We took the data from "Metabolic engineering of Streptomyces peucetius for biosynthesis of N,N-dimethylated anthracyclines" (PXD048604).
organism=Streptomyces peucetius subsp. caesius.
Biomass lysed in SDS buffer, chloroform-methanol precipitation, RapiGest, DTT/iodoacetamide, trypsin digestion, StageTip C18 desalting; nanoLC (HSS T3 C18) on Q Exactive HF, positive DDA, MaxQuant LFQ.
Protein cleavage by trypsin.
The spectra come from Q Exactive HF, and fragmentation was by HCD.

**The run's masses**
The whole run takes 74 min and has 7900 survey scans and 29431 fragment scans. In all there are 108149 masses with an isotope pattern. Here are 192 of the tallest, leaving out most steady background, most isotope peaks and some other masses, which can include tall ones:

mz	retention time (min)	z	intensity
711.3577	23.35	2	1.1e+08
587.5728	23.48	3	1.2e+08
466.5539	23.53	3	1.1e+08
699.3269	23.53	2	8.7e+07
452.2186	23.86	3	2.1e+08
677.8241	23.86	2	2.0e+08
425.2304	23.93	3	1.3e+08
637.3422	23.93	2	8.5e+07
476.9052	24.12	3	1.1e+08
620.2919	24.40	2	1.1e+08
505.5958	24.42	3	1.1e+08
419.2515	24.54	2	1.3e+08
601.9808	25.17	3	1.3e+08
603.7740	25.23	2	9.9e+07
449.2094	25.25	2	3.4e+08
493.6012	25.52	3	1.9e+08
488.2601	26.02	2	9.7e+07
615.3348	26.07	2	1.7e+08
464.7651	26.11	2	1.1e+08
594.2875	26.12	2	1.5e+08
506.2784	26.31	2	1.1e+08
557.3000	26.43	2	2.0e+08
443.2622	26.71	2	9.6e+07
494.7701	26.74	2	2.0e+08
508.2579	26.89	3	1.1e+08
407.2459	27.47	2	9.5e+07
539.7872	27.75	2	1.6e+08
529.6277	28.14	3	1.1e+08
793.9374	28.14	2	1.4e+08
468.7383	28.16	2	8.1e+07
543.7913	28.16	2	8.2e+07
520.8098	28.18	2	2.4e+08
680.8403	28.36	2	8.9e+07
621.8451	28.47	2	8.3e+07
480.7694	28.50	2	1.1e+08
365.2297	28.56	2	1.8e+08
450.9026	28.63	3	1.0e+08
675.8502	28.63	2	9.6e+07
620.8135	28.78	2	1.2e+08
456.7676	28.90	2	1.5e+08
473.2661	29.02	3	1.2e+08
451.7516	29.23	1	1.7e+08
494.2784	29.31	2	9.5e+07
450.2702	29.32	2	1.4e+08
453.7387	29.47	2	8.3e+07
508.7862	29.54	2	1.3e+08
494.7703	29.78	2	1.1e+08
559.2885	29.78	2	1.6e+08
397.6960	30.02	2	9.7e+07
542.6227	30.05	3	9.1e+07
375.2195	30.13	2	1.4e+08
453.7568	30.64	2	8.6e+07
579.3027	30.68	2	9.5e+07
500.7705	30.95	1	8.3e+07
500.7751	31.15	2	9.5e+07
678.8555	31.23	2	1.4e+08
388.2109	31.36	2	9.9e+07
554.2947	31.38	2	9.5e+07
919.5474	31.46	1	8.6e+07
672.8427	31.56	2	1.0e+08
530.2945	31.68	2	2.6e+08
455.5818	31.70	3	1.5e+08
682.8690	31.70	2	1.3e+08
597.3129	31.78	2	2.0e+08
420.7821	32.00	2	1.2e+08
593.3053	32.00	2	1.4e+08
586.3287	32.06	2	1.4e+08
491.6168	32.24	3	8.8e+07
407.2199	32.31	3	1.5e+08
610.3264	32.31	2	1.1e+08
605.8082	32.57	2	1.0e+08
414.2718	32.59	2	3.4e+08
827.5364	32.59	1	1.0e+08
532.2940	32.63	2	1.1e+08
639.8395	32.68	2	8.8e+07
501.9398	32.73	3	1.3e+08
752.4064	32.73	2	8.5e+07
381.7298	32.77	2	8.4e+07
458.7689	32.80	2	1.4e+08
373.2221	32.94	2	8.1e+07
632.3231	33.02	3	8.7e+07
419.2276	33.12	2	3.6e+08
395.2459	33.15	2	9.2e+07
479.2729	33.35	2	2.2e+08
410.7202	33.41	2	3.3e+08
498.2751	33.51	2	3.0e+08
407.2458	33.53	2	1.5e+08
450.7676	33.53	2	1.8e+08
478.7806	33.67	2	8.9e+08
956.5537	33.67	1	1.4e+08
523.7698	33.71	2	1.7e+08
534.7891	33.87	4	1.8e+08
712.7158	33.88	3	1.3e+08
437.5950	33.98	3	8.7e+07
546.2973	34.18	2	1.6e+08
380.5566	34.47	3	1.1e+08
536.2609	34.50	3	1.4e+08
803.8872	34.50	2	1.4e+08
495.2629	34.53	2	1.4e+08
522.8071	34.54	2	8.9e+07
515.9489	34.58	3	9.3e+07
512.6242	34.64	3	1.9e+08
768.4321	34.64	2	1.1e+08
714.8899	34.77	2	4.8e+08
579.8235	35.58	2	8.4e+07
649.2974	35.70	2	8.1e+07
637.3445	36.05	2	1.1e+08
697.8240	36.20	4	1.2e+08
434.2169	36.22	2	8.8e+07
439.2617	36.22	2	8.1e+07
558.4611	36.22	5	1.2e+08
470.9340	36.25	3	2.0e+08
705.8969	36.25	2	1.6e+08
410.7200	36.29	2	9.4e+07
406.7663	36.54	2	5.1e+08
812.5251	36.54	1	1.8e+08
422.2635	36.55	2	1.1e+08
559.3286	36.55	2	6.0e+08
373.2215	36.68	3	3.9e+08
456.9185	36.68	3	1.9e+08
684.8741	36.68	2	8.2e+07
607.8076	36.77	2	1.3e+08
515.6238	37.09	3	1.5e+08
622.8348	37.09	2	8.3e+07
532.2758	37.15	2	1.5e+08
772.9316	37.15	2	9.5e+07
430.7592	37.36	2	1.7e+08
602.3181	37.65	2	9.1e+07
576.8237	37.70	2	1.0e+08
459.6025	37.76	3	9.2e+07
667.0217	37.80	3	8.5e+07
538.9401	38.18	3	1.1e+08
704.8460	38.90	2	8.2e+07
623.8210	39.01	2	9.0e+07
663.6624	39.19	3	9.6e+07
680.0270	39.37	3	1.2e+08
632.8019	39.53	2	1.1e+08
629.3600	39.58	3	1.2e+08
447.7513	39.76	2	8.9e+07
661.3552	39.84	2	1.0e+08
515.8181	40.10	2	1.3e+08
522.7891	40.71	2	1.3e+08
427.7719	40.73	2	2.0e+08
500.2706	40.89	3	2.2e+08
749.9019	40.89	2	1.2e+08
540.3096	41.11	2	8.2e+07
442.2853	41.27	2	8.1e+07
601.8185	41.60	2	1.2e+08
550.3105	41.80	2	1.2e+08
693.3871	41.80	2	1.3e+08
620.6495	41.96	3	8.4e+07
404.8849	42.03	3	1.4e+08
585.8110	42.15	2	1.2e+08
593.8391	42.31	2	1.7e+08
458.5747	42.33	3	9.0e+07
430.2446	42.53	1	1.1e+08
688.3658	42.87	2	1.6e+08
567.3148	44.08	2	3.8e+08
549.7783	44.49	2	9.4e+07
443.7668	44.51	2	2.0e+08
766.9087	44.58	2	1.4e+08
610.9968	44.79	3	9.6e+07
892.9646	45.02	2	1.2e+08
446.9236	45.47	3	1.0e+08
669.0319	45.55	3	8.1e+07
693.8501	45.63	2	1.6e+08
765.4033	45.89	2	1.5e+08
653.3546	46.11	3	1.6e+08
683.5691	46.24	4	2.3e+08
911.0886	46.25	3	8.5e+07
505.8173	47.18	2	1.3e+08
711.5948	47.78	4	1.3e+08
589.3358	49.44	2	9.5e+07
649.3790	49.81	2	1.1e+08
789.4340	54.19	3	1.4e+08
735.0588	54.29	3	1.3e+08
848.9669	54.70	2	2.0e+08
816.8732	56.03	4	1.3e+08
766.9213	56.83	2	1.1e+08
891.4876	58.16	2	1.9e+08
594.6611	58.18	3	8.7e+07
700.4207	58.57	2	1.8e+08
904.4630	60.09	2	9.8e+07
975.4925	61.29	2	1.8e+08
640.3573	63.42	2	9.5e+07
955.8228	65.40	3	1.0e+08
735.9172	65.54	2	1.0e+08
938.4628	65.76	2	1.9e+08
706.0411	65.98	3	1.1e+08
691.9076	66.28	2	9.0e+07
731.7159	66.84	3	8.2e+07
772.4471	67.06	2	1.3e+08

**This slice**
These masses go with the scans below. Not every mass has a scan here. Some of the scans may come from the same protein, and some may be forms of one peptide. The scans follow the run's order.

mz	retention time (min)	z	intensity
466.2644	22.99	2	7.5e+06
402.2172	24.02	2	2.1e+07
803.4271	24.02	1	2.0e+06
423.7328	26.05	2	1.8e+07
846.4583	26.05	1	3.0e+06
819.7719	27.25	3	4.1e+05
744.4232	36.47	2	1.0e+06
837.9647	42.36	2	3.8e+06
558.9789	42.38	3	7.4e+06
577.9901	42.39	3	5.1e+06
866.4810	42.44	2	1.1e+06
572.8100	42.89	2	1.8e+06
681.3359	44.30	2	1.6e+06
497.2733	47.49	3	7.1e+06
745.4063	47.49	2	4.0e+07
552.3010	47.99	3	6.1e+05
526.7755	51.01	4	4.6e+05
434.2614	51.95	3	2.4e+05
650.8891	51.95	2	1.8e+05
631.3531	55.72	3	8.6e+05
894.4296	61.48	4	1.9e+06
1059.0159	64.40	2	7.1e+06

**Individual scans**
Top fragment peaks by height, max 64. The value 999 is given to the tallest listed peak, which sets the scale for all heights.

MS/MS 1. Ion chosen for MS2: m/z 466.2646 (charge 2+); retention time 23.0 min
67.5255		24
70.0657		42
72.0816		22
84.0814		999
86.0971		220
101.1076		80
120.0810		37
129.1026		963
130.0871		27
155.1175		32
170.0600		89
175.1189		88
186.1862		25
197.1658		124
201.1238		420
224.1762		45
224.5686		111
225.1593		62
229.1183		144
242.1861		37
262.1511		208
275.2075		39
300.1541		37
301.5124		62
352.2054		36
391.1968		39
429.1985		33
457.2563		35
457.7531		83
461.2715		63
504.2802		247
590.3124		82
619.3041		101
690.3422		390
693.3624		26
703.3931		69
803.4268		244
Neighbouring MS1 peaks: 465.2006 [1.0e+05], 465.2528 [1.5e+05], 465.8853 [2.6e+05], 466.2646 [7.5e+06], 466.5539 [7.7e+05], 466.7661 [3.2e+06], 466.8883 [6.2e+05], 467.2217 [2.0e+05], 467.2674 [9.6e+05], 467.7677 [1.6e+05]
Matches:
1. KLADLESR (prob. 0.99)
Assigned peaks: Imm-K-17 at 84.0814, Imm-L/I at 86.0971, a(1) at 101.1076, y(1) at 175.1189, b(2)-18 at 224.1762, b(2)-17 at 225.1593, b(2) at 242.1861, y(2) at 262.1511, int(LAD) at 300.1541, y(3) at 391.1968, int(ADLE) at 429.1985, precursor-18^2 at 457.2563, precursor-17^2 at 457.7531, y(4) at 504.2802, y(5) at 619.3041, y(6) at 690.3422, y(7) at 803.4268

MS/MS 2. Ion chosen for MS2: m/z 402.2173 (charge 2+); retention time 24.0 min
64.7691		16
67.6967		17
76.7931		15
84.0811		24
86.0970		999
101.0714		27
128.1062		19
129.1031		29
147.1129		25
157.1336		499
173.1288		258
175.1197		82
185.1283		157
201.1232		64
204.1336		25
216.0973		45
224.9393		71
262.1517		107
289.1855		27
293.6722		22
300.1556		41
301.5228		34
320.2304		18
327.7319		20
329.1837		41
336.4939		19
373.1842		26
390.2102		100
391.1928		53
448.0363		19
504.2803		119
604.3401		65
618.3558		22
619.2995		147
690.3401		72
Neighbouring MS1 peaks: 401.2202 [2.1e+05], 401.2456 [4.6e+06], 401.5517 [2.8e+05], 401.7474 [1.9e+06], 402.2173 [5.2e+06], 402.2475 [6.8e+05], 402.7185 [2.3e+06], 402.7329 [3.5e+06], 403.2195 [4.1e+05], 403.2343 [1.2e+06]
Relative to scan 1, this peptide measures about 128.09 Da lighter. The peaks in common include scan 1's y(1), y(2), y(3), y(4), y(5) and y(6).
Matches:
1. LADLESR (prob. 0.99)
Assigned peaks: Imm-L/I at 86.0970, a(2) at 157.1336, y(1) at 175.1197, b(2) at 185.1283, y(2) at 262.1517, b(3) at 300.1556, y(3)-18 at 373.1842, y(3) at 391.1928, y(4) at 504.2803, y(5) at 619.2995, y(6) at 690.3401

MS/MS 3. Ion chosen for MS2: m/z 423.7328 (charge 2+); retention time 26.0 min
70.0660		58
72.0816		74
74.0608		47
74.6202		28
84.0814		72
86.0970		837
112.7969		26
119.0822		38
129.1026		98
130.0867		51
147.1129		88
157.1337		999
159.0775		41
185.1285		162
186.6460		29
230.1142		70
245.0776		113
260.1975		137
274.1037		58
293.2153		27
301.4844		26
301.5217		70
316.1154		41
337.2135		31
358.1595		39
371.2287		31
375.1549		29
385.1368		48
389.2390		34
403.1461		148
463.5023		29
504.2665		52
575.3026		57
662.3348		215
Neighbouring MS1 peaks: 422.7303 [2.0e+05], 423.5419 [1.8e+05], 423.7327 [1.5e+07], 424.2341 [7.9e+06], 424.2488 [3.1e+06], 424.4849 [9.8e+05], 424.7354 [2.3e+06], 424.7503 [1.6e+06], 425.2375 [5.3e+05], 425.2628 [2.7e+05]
Matches:
1. ALSADEIK (prob. 0.99)
Assigned peaks: Imm-K-17 at 84.0814, Imm-L/I at 86.0970, y(1)-18 at 129.1026, y(1)-17 at 130.0867, y(1) at 147.1129, a(2) at 157.1337, int(SA) at 159.0775, b(2) at 185.1285, int(DE) at 245.0776, y(2) at 260.1975, int(SAD) at 274.1037, int(ADE) at 316.1154, int(DEI) at 358.1595, y(3)-18 at 371.2287, y(3) at 389.2390, int(SADE) at 403.1461, y(4) at 504.2665, y(5) at 575.3026, y(6) at 662.3348

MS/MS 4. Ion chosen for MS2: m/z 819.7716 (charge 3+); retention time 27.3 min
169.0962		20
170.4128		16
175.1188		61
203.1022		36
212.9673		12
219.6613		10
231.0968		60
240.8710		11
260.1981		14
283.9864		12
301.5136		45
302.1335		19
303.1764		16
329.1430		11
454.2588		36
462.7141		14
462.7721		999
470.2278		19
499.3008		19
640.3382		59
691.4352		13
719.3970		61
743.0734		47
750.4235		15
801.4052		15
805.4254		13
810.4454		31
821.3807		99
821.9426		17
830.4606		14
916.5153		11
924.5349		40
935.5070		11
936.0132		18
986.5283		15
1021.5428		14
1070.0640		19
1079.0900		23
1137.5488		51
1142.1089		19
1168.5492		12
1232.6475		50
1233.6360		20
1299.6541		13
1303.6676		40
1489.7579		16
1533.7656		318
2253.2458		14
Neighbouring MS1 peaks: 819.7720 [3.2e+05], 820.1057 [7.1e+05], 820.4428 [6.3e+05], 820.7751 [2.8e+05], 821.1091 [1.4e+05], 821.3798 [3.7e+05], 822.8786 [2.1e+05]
Matches:
1. TEAPATGAVPARAPGADPATRPVQR (prob. 0.90)
Assigned peaks: int(AP) at 169.0962, y(1) at 175.1188, a(2) at 203.1022, b(2) at 231.0968, b(3) at 302.1335, y(2) at 303.1764, y(8)-17^2 at 454.2588, y(8)^2 at 462.7721, b(5) at 470.2278, y(4) at 499.3008, y(22)^3 at 719.3970, y(23)^3 at 743.0734, y(7)-17 at 810.4454, y(16)-17^2 at 821.9426, y(16)^2 at 830.4606, y(8) at 924.5349, y(19)-17^2 at 935.5070, y(19)-17^2 13C at 936.0132, y(9)-18 at 1021.5428, y(22)-17^2 at 1070.0640, b(24)^2 at 1142.1089, b(17) at 1533.7656

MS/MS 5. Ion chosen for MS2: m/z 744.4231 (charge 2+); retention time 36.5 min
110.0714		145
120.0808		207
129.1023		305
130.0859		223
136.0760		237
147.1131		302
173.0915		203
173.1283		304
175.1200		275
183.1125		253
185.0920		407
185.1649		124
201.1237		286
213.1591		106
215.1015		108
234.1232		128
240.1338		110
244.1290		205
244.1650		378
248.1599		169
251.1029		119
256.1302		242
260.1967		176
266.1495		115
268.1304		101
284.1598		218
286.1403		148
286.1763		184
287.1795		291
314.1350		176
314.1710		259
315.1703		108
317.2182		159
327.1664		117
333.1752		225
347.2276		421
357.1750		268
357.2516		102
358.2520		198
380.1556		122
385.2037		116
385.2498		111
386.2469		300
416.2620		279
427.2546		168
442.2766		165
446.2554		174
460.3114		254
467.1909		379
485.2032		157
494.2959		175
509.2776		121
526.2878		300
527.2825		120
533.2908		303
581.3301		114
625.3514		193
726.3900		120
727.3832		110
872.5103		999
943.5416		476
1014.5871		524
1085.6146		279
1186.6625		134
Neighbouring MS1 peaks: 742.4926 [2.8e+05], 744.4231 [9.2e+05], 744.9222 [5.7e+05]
Matches:
1. VTTTAAAPDTVLVTK (prob. 0.99)
Assigned peaks: y(1)-18 at 129.1023, y(1)-17 at 130.0859, y(1) at 147.1131, a(2) at 173.1283, b(2)-18 at 183.1125, b(2) at 201.1237, int(AAP) at 240.1338, int(TAA) at 244.1290, y(2) at 248.1599, b(3)-18 at 284.1598, int(PDT) at 314.1350, y(3) at 347.2276, b(4)-18 at 385.2037, y(4) at 460.3114, int(PDTVL) at 526.2878, b(6)-18 at 527.2825, int(PDTVLV) at 625.3514, y(8) at 872.5103, y(9) at 943.5416, y(10) at 1014.5871, y(11) at 1085.6146, y(12) at 1186.6625

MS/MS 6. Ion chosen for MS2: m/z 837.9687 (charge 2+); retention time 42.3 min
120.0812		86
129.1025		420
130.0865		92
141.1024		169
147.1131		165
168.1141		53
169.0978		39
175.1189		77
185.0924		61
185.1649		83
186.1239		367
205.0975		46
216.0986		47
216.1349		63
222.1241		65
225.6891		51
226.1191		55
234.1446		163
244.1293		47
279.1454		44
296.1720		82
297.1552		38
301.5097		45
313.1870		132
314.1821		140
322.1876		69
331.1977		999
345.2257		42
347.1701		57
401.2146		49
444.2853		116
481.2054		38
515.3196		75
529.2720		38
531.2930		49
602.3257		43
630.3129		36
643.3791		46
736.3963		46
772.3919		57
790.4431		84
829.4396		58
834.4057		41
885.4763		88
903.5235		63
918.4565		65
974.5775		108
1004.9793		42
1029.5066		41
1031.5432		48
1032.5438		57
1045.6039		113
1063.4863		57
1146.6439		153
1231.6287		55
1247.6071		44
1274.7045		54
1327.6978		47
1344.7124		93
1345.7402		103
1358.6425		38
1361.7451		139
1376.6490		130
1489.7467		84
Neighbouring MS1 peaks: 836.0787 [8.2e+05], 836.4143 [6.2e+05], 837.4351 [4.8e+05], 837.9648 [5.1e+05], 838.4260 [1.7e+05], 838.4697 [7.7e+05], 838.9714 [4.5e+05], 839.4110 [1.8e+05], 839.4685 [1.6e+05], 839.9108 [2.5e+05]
Matches:
1. GKQSQTAALFQALPSK (prob. 0.99)
Assigned peaks: Imm-F at 120.0812, y(1)-18 at 129.1025, y(1)-17 at 130.0865, y(1) at 147.1131, b(2)-18 at 168.1141, b(2)-17 at 169.0978, int(PS) at 185.0924, b(2) at 186.1239, int(QS) at 216.0986, y(2)-18 at 216.1349, int(TAA-18) at 226.1191, y(2) at 234.1446, int(TAA) at 244.1293, b(3)-18 at 296.1720, b(3)-17 at 297.1552, y(3)-18 at 313.1870, b(3) at 314.1821, y(3) at 331.1977, int(FQA) at 347.1701, b(4) at 401.2146, y(4) at 444.2853, y(5) at 515.3196, b(5) at 529.2720, a(6) at 602.3257, b(6) at 630.3129, y(6) at 643.3791, y(14)-18^2 at 736.3963, b(8) at 772.3919, y(7) at 790.4431, precursor-17^2 at 829.4396, b(9) at 885.4763, y(8) at 903.5235, y(9) at 974.5775, b(10) at 1032.5438, y(10) at 1045.6039, y(11) at 1146.6439, b(12) at 1231.6287, y(12) at 1274.7045, b(13)-17 at 1327.6978, b(13) at 1344.7124, y(13) at 1361.7451

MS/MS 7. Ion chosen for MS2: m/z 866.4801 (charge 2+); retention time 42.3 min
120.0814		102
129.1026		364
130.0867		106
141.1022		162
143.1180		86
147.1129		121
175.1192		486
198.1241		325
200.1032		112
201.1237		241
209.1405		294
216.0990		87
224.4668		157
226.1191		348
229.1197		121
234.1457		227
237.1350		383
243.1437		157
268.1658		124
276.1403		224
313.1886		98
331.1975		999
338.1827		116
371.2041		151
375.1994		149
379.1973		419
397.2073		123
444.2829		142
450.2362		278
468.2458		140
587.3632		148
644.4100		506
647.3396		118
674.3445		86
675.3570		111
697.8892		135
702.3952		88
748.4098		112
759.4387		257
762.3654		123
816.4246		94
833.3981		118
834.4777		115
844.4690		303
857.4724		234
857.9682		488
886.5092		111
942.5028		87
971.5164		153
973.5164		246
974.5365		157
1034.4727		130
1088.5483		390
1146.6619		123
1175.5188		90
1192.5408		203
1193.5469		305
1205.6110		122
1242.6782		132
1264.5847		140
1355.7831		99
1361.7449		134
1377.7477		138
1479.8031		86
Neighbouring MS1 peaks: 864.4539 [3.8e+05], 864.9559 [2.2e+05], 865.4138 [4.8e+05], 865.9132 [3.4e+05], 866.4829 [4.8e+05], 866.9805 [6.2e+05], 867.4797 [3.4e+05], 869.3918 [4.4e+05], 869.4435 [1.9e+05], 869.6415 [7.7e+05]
Matches:
1. HVTPAVRPDDVLSGLR (prob. 0.85)
Assigned peaks: y(1) at 175.1192, a(2) at 209.1405, b(2) at 237.1350, int(PAV) at 268.1658, b(3) at 338.1827, y(6) at 644.4100, y(13)^2 at 697.8892, y(14)^2 at 748.4098, y(7) at 759.4387, precursor-18^2 at 857.4724, precursor-17^2 at 857.9682, y(9) at 971.5164, b(9) at 973.5164, b(10) at 1088.5483, y(13)-17 at 1377.7477

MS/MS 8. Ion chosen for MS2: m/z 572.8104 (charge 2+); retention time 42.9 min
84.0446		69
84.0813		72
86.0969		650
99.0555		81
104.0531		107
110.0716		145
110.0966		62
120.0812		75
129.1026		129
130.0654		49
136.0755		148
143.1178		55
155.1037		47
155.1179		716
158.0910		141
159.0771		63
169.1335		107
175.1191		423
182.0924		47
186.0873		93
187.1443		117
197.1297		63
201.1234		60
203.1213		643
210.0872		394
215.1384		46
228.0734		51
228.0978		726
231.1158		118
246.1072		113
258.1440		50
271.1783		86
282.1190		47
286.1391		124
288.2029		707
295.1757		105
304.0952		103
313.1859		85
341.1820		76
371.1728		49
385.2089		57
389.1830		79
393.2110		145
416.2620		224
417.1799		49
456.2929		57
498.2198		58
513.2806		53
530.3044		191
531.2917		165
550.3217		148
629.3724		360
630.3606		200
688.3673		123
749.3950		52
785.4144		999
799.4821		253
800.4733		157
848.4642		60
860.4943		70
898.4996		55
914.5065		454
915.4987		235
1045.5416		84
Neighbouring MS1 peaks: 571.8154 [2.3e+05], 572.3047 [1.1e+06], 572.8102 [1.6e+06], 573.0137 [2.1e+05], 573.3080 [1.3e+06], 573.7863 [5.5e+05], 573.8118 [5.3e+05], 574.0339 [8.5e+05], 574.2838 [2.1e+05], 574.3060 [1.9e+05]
Matches:
1. VMDGLVNGALR (prob. 0.99)
Assigned peaks: Imm-L/I at 86.0969, Imm-M at 104.0531, y(1)-17 at 158.0910, y(1) at 175.1191, a(2) at 203.1213, b(2) at 231.1158, y(2)-17 at 271.1783, int(DGL) at 286.1391, y(2) at 288.2029, int(MDG) at 304.0952, int(DGLV) at 385.2089, y(4) at 416.2620, int(MDGL) at 417.1799, y(5)-17 at 513.2806, y(5) at 530.3044, y(6) at 629.3724, y(8) at 799.4821, y(9) at 914.5065, y(10) at 1045.5416

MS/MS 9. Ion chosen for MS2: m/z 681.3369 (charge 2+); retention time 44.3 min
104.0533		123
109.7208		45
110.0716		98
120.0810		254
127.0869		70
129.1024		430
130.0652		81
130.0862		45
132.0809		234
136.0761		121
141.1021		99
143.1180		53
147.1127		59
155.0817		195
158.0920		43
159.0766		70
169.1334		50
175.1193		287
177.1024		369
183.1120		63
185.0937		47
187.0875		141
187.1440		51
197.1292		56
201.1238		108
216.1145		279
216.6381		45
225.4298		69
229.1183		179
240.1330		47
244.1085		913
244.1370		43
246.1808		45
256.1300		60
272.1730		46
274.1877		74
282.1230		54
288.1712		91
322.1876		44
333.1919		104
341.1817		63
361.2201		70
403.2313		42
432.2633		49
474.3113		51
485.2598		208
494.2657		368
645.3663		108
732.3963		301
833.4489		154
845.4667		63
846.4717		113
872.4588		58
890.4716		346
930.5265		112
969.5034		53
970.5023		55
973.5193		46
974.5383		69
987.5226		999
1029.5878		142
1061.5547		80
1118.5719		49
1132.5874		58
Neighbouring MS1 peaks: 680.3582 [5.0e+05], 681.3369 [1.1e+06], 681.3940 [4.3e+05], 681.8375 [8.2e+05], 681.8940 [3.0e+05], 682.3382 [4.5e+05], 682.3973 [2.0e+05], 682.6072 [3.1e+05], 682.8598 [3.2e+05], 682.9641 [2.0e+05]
Matches:
1. GWMPGTSGNLSVR (prob. 0.99)
Assigned peaks: Imm-M at 104.0533, int(PG-28) at 127.0869, int(PG) at 155.0817, y(1)-17 at 158.0920, int(GT) at 159.0766, y(1) at 175.1193, int(LS-18) at 183.1120, int(LS) at 201.1238, a(2) at 216.1145, b(2) at 244.1085, int(PGT) at 256.1300, y(2) at 274.1877, y(3) at 361.2201, y(10)-18^2 at 485.2598, y(10)^2 at 494.2657, y(6) at 645.3663, y(7) at 732.3963, y(8) at 833.4489, y(9)-18 at 872.4588, y(9) at 890.4716, y(10)-17 at 970.5023, y(10) at 987.5226, y(11) at 1118.5719

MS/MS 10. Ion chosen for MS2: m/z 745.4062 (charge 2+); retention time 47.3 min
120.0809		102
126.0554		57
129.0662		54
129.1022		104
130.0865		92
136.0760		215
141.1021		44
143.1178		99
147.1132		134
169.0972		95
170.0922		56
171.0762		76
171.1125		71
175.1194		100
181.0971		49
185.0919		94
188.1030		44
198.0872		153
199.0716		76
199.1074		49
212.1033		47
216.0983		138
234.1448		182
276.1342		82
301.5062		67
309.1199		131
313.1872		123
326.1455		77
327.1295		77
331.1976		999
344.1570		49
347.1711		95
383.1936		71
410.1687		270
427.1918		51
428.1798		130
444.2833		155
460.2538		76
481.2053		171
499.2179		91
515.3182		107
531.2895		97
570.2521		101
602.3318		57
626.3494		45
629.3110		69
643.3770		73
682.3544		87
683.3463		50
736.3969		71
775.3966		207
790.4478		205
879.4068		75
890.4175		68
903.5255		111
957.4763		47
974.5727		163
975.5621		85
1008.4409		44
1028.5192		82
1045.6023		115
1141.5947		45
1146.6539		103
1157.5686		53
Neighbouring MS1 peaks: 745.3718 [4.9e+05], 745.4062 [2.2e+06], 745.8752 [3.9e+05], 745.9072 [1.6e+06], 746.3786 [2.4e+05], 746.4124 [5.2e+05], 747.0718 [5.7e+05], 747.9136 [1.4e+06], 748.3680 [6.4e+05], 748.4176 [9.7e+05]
Against scan 6, this peptide measures about 185.12 Da lighter. The peaks in common include scan 6's y(4), y(5), y(6), y(7), y(8), y(9), y(10) and y(11).
Matches:
1. QSQTAALFQALPSK (prob. 0.99)
Assigned peaks: Imm-F at 120.0809, y(1)-18 at 129.1022, y(1)-17 at 130.0865, y(1) at 147.1132, int(PS) at 185.0919, a(2) at 188.1030, b(2)-18 at 198.0872, b(2)-17 at 199.0716, b(2) at 216.0983, y(2) at 234.1448, int(FQ) at 276.1342, y(3)-18 at 313.1872, b(3)-18 at 326.1455, b(3)-17 at 327.1295, y(3) at 331.1976, b(3) at 344.1570, int(FQA) at 347.1711, b(4)-18 at 427.1918, b(4)-17 at 428.1798, y(4) at 444.2833, int(ALFQ) at 460.2538, b(5)-17 at 499.2179, y(5) at 515.3182, b(6)-17 at 570.2521, y(6)-17 at 626.3494, y(6) at 643.3770, b(7)-18 at 682.3544, precursor-18^2 at 736.3969, y(7) at 790.4478, y(8) at 903.5255, b(9)-18 at 957.4763, y(9) at 974.5727, b(10)-18 at 1028.5192, y(10) at 1045.6023, b(11)-18 at 1141.5947, y(11) at 1146.6539

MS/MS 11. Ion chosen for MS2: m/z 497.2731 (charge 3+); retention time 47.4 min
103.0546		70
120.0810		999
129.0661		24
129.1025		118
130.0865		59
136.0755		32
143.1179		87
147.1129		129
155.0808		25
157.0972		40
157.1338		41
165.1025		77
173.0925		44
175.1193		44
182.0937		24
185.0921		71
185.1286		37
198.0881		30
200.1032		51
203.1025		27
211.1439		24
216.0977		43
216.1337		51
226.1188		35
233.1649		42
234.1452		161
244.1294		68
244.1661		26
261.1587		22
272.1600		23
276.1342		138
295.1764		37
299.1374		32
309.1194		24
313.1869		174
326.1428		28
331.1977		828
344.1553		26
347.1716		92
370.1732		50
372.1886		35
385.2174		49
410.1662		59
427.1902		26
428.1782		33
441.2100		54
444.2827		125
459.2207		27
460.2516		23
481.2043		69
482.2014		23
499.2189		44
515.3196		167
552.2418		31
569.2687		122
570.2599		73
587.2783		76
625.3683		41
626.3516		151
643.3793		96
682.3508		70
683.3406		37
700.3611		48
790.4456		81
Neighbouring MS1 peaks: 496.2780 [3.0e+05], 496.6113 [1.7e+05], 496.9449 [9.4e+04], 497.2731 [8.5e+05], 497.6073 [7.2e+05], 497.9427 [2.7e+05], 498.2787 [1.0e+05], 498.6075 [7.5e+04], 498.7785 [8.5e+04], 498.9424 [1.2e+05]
Same neutral mass as scan 10, at another charge and at about the same time. The peaks in common include that scan's b(3), y(1), y(2), y(3), y(4), y(5), y(6) and y(7).
Matches:
1. QSQTAALFQALPSK (prob. 0.99)
Assigned peaks: Imm-F at 120.0810, y(1)-18 at 129.1025, y(1)-17 at 130.0865, y(1) at 147.1129, int(TA-18) at 155.0808, y(3)-18^2 at 157.0972, int(AL-28) at 157.1338, int(TA) at 173.0925, int(PS) at 185.0921, int(AL) at 185.1286, b(2)-18 at 198.0881, int(QA) at 200.1032, int(LP) at 211.1439, b(2) at 216.0977, y(2)-18 at 216.1337, int(TAA-18) at 226.1188, int(LF-28) at 233.1649, y(2) at 234.1452, int(TAA) at 244.1294, int(LF) at 261.1587, int(FQ) at 276.1342, y(3)-18 at 313.1869, b(3)-18 at 326.1428, y(3) at 331.1977, b(3) at 344.1553, int(FQA) at 347.1716, int(QTAA) at 372.1886, b(4)-18 at 427.1902, b(4)-17 at 428.1782, y(4) at 444.2827, b(5)-17 at 499.2189, y(5) at 515.3196, b(6)-18 at 569.2687, b(6) at 587.2783, y(6)-18 at 625.3683, y(6)-17 at 626.3516, y(6) at 643.3793, b(7)-18 at 682.3508, b(7)-17 at 683.3406, b(7) at 700.3611, y(7) at 790.4456

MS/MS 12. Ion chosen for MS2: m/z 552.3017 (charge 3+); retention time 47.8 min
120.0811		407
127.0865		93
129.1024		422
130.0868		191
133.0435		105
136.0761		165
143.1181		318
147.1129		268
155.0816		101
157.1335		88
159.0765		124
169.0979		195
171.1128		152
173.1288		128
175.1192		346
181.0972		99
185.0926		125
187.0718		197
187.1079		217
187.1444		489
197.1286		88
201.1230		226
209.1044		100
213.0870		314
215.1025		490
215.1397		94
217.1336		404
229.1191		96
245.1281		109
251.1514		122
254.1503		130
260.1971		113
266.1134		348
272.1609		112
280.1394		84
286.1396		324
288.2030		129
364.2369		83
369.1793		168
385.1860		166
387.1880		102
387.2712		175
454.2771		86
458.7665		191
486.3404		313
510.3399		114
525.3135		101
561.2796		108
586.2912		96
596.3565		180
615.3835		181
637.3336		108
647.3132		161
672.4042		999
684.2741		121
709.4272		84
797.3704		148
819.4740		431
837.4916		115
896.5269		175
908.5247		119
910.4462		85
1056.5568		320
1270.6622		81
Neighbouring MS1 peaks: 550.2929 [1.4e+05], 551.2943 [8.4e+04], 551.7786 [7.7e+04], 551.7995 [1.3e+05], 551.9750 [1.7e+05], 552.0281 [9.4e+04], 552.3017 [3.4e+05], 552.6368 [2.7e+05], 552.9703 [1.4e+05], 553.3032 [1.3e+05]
Matches:
1. VDAVTIC(cam)GTDLHIIK (prob. 0.99)
Assigned peaks: y(1)-18 at 129.1024, y(1)-17 at 130.0868, Imm-C(cam) at 133.0435, y(1) at 147.1129, a(2) at 187.1079, y(3)^2 at 187.1444, b(2) at 215.1025, int(AVT-18) at 254.1503, y(2) at 260.1971, int(AVT) at 272.1609, b(3) at 286.1396, int(LHI) at 364.2369, int(DAVT) at 387.1880, y(4) at 510.3399, y(8) at 896.5269, y(9) at 1056.5568
Likely co-fragmented peptide: EGPFGEVVLR, charge 2, m/z 551.80; its peaks: y(1) at 175.1192, b(2) at 187.0718, y(2) at 288.2030, y(3) at 387.2712, y(4) at 486.3404, y(5) at 615.3835, y(6) at 672.4042, y(7) at 819.4740

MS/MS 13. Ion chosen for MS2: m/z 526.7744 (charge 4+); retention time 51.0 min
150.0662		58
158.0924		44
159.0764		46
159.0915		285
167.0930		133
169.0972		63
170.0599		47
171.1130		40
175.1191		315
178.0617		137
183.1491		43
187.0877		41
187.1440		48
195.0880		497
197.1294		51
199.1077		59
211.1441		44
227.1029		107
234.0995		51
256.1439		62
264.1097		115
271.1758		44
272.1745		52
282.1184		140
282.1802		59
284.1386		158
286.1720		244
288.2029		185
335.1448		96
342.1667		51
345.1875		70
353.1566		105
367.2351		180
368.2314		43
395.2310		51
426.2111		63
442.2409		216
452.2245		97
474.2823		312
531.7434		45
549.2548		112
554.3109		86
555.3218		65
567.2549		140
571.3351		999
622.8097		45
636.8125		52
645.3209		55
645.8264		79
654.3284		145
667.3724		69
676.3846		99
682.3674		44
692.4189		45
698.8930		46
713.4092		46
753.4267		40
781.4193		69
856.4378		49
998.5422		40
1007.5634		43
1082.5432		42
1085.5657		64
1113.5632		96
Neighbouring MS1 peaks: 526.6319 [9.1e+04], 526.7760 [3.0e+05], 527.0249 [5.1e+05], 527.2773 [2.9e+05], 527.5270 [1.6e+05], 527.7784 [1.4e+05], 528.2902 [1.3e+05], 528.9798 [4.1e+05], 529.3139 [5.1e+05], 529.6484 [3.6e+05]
Matches:
1. GHSAVDWSTRPLPEPWLR (prob. 0.99)
Assigned peaks: y(1)-17 at 158.0924, int(SA) at 159.0764, Imm-W at 159.0915, a(2) at 167.0930, int(AV) at 171.1130, y(1) at 175.1191, int(PL-28) at 183.1491, b(2) at 195.0880, int(PE-28) at 199.1077, int(PL) at 211.1441, int(PE) at 227.1029, int(PW-28) at 256.1439, b(3)-18 at 264.1097, y(2)-17 at 271.1758, b(3) at 282.1184, int(PW) at 284.1386, y(4)^2 at 286.1720, y(2) at 288.2029, b(4)-18 at 335.1448, int(STR) at 345.1875, b(4) at 353.1566, int(STRP) at 442.2409, b(5) at 452.2245, y(3) at 474.2823, b(10)^2 at 549.2548, y(4)-17 at 554.3109, b(6) at 567.2549, y(4) at 571.3351, b(12)-18^2 at 645.3209, b(12)-18^2 13C at 645.8264, b(12)^2 at 654.3284, y(11)-18^2 at 667.3724, y(11)^2 at 676.3846, y(5)-18 at 682.3674, y(8) at 1007.5634

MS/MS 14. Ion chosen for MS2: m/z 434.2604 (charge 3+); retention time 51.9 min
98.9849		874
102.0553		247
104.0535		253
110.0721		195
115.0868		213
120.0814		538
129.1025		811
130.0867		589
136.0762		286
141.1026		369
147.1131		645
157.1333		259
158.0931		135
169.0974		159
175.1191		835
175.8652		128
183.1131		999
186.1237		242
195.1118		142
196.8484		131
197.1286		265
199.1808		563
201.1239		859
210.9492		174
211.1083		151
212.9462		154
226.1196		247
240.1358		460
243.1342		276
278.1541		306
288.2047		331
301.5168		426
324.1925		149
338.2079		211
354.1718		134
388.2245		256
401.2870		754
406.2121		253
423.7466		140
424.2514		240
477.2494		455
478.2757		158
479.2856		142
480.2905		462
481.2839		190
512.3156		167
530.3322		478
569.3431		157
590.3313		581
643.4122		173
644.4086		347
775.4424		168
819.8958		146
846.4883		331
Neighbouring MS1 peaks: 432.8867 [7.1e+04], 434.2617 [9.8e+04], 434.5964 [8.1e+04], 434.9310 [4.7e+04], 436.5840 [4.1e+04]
Matches:
1. EVLLAK(cam)LAGAMK (prob. 0.90)
Assigned peaks: a(1) at 102.0553, Imm-M at 104.0535, y(1)-18 at 129.1025, y(1)-17 at 130.0867, y(1) at 147.1131, a(2) at 201.1239, b(2)-18 at 211.1083, y(2) at 278.1541, b(3)-18 at 324.1925, y(7)^2 at 388.2245, y(4) at 406.2121, y(8)^2 at 423.7466, y(5) at 477.2494, y(9)^2 at 480.2905, b(10)^2 at 512.3156, y(6) at 590.3313, y(7) at 775.4424, y(8) at 846.4883

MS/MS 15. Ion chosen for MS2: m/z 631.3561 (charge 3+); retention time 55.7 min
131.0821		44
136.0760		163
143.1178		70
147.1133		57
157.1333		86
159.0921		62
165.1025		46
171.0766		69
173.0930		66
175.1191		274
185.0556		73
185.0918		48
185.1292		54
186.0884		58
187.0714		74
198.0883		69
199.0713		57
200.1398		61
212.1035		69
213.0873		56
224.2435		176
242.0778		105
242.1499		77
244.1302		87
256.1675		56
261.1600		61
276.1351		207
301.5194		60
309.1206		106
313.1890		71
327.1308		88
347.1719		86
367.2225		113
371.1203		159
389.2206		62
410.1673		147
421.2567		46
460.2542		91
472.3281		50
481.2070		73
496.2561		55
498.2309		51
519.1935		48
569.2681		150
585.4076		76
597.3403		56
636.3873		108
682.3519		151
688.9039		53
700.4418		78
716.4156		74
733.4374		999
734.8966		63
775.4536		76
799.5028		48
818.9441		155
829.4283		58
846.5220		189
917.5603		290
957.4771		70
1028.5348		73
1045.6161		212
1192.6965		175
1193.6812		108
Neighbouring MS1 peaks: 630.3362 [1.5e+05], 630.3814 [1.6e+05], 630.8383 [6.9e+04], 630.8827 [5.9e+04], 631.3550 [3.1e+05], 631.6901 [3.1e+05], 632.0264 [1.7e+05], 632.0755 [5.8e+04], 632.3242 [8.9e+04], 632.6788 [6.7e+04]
Relative to scan 10, this peptide measures about 402.25 Da heavier. Shifted by that mass: that scan's y(2) to 636.3873 (y(5) here), y(3) to 733.4374 (y(6) here), y(4) to 846.5220 (y(7) here), y(5) to 917.5603 (y(8) here), y(6) to 1045.6161 (y(9) here).
Matches:
1. QSQTAALFQALPSKFVR (prob. 0.90)
Assigned peaks: int(AL-28) at 157.1333, int(TA) at 173.0930, y(1) at 175.1191, int(PS) at 185.0918, int(AL) at 185.1292, b(2)-18 at 198.0883, b(2)-17 at 199.0713, int(TAA) at 244.1302, int(AAL) at 256.1675, int(LF) at 261.1600, int(FQ) at 276.1351, int(QAL) at 313.1890, b(3)-17 at 327.1308, int(FQA) at 347.1719, y(6)^2 at 367.2225, int(LFQ) at 389.2206, y(3) at 421.2567, int(ALFQ) at 460.2542, b(5)-18 at 498.2309, b(6)-18 at 569.2681, y(5) at 636.3873, b(7)-18 at 682.3519, y(12)^2 at 688.9039, y(6)-17 at 716.4156, y(6) at 733.4374, b(8)-18 at 829.4283, y(7) at 846.5220, y(8) at 917.5603, b(9)-18 at 957.4771, y(9) at 1045.6161, y(10) at 1192.6965

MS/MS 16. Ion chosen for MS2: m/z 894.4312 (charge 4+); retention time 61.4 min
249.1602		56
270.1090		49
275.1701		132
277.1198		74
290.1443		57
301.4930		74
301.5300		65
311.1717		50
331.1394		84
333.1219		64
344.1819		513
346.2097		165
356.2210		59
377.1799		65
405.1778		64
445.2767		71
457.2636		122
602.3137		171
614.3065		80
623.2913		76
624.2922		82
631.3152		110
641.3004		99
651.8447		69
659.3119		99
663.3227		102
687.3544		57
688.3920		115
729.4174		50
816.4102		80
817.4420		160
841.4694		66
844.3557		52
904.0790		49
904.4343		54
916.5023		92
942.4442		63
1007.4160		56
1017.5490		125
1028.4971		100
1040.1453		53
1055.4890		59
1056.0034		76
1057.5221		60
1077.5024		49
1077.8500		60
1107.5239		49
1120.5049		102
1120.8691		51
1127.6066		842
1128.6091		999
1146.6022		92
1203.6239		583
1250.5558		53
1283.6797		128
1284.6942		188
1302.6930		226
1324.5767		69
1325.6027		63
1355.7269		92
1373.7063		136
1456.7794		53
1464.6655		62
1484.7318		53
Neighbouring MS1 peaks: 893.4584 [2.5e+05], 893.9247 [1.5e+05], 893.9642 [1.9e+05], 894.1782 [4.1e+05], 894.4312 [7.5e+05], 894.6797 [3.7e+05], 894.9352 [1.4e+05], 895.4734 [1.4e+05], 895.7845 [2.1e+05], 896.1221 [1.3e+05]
Matches:
1. TLELYEDSRC(cam)PVC(cam)ATFEQAVGETVEKDVAAGK as its M+2 isotope (prob. 0.85)
Assigned peaks: y(3) at 275.1701, int(VC(cam)A) at 331.1394, int(C(cam)AT) at 333.1219, b(3) at 344.1819, y(4) at 346.2097, int(FEQ) at 405.1778, y(5) at 445.2767, b(4) at 457.2636, y(12)^2 at 602.3137, y(13)^2 at 651.8447, y(14)^2 at 687.3544, y(7) at 688.3920, y(8) at 817.4420, y(9) at 916.5023, y(10) at 1017.5490, y(20)^2 at 1055.4890, b(9) at 1107.5239, y(11)-18 at 1128.6091, y(11) at 1146.6022, y(12) at 1203.6239, b(10)-17 at 1250.5558, y(13)-18 at 1284.6942, y(13) at 1302.6930, y(14)-18 at 1355.7269, y(14) at 1373.7063, y(15)-17 at 1484.7318

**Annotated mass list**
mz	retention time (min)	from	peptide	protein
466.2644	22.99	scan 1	KLADLESR	rplJ
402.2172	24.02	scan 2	LADLESR	rplJ
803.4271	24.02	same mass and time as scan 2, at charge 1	LADLESR	rplJ
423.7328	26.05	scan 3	ALSADEIK	rplJ
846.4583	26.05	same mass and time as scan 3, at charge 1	ALSADEIK	rplJ
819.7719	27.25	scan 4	TEAPATGAVPARAPGADPATRPVQR	-
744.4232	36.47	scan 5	VTTTAAAPDTVLVTK	-
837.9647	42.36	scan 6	GKQSQTAALFQALPSK	rplJ
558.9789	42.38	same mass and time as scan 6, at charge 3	GKQSQTAALFQALPSK	rplJ
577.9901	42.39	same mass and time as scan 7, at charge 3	HVTPAVRPDDVLSGLR	TIGR03936 family radical SAM-associated protein (A0ABY6I802)
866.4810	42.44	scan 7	HVTPAVRPDDVLSGLR	TIGR03936 family radical SAM-associated protein (A0ABY6I802)
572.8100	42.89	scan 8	VMDGLVNGALR	-
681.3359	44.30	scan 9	GWMPGTSGNLSVR	-
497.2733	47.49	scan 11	QSQTAALFQALPSK	rplJ
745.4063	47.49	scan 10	QSQTAALFQALPSK	rplJ
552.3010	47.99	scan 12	VDAVTIC(cam)GTDLHIIK	-
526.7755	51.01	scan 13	GHSAVDWSTRPLPEPWLR	-
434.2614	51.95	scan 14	EVLLAK(cam)LAGAMK	rplJ
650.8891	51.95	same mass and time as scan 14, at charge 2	EVLLAK(cam)LAGAMK	rplJ
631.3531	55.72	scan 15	QSQTAALFQALPSKFVR	rplJ
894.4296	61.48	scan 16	TLELYEDSRC(cam)PVC(cam)ATFEQAVGETVEKDVAAGK as its M+2 isotope	-
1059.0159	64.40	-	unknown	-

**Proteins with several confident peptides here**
- Scans 1, 2, 3, 6, 10, 11, 14 and 15: 7 peptides of Large ribosomal subunit protein uL10 (rplJ, A0ABY6I9W9). These scans cover residues 114-160 of its 176 residues.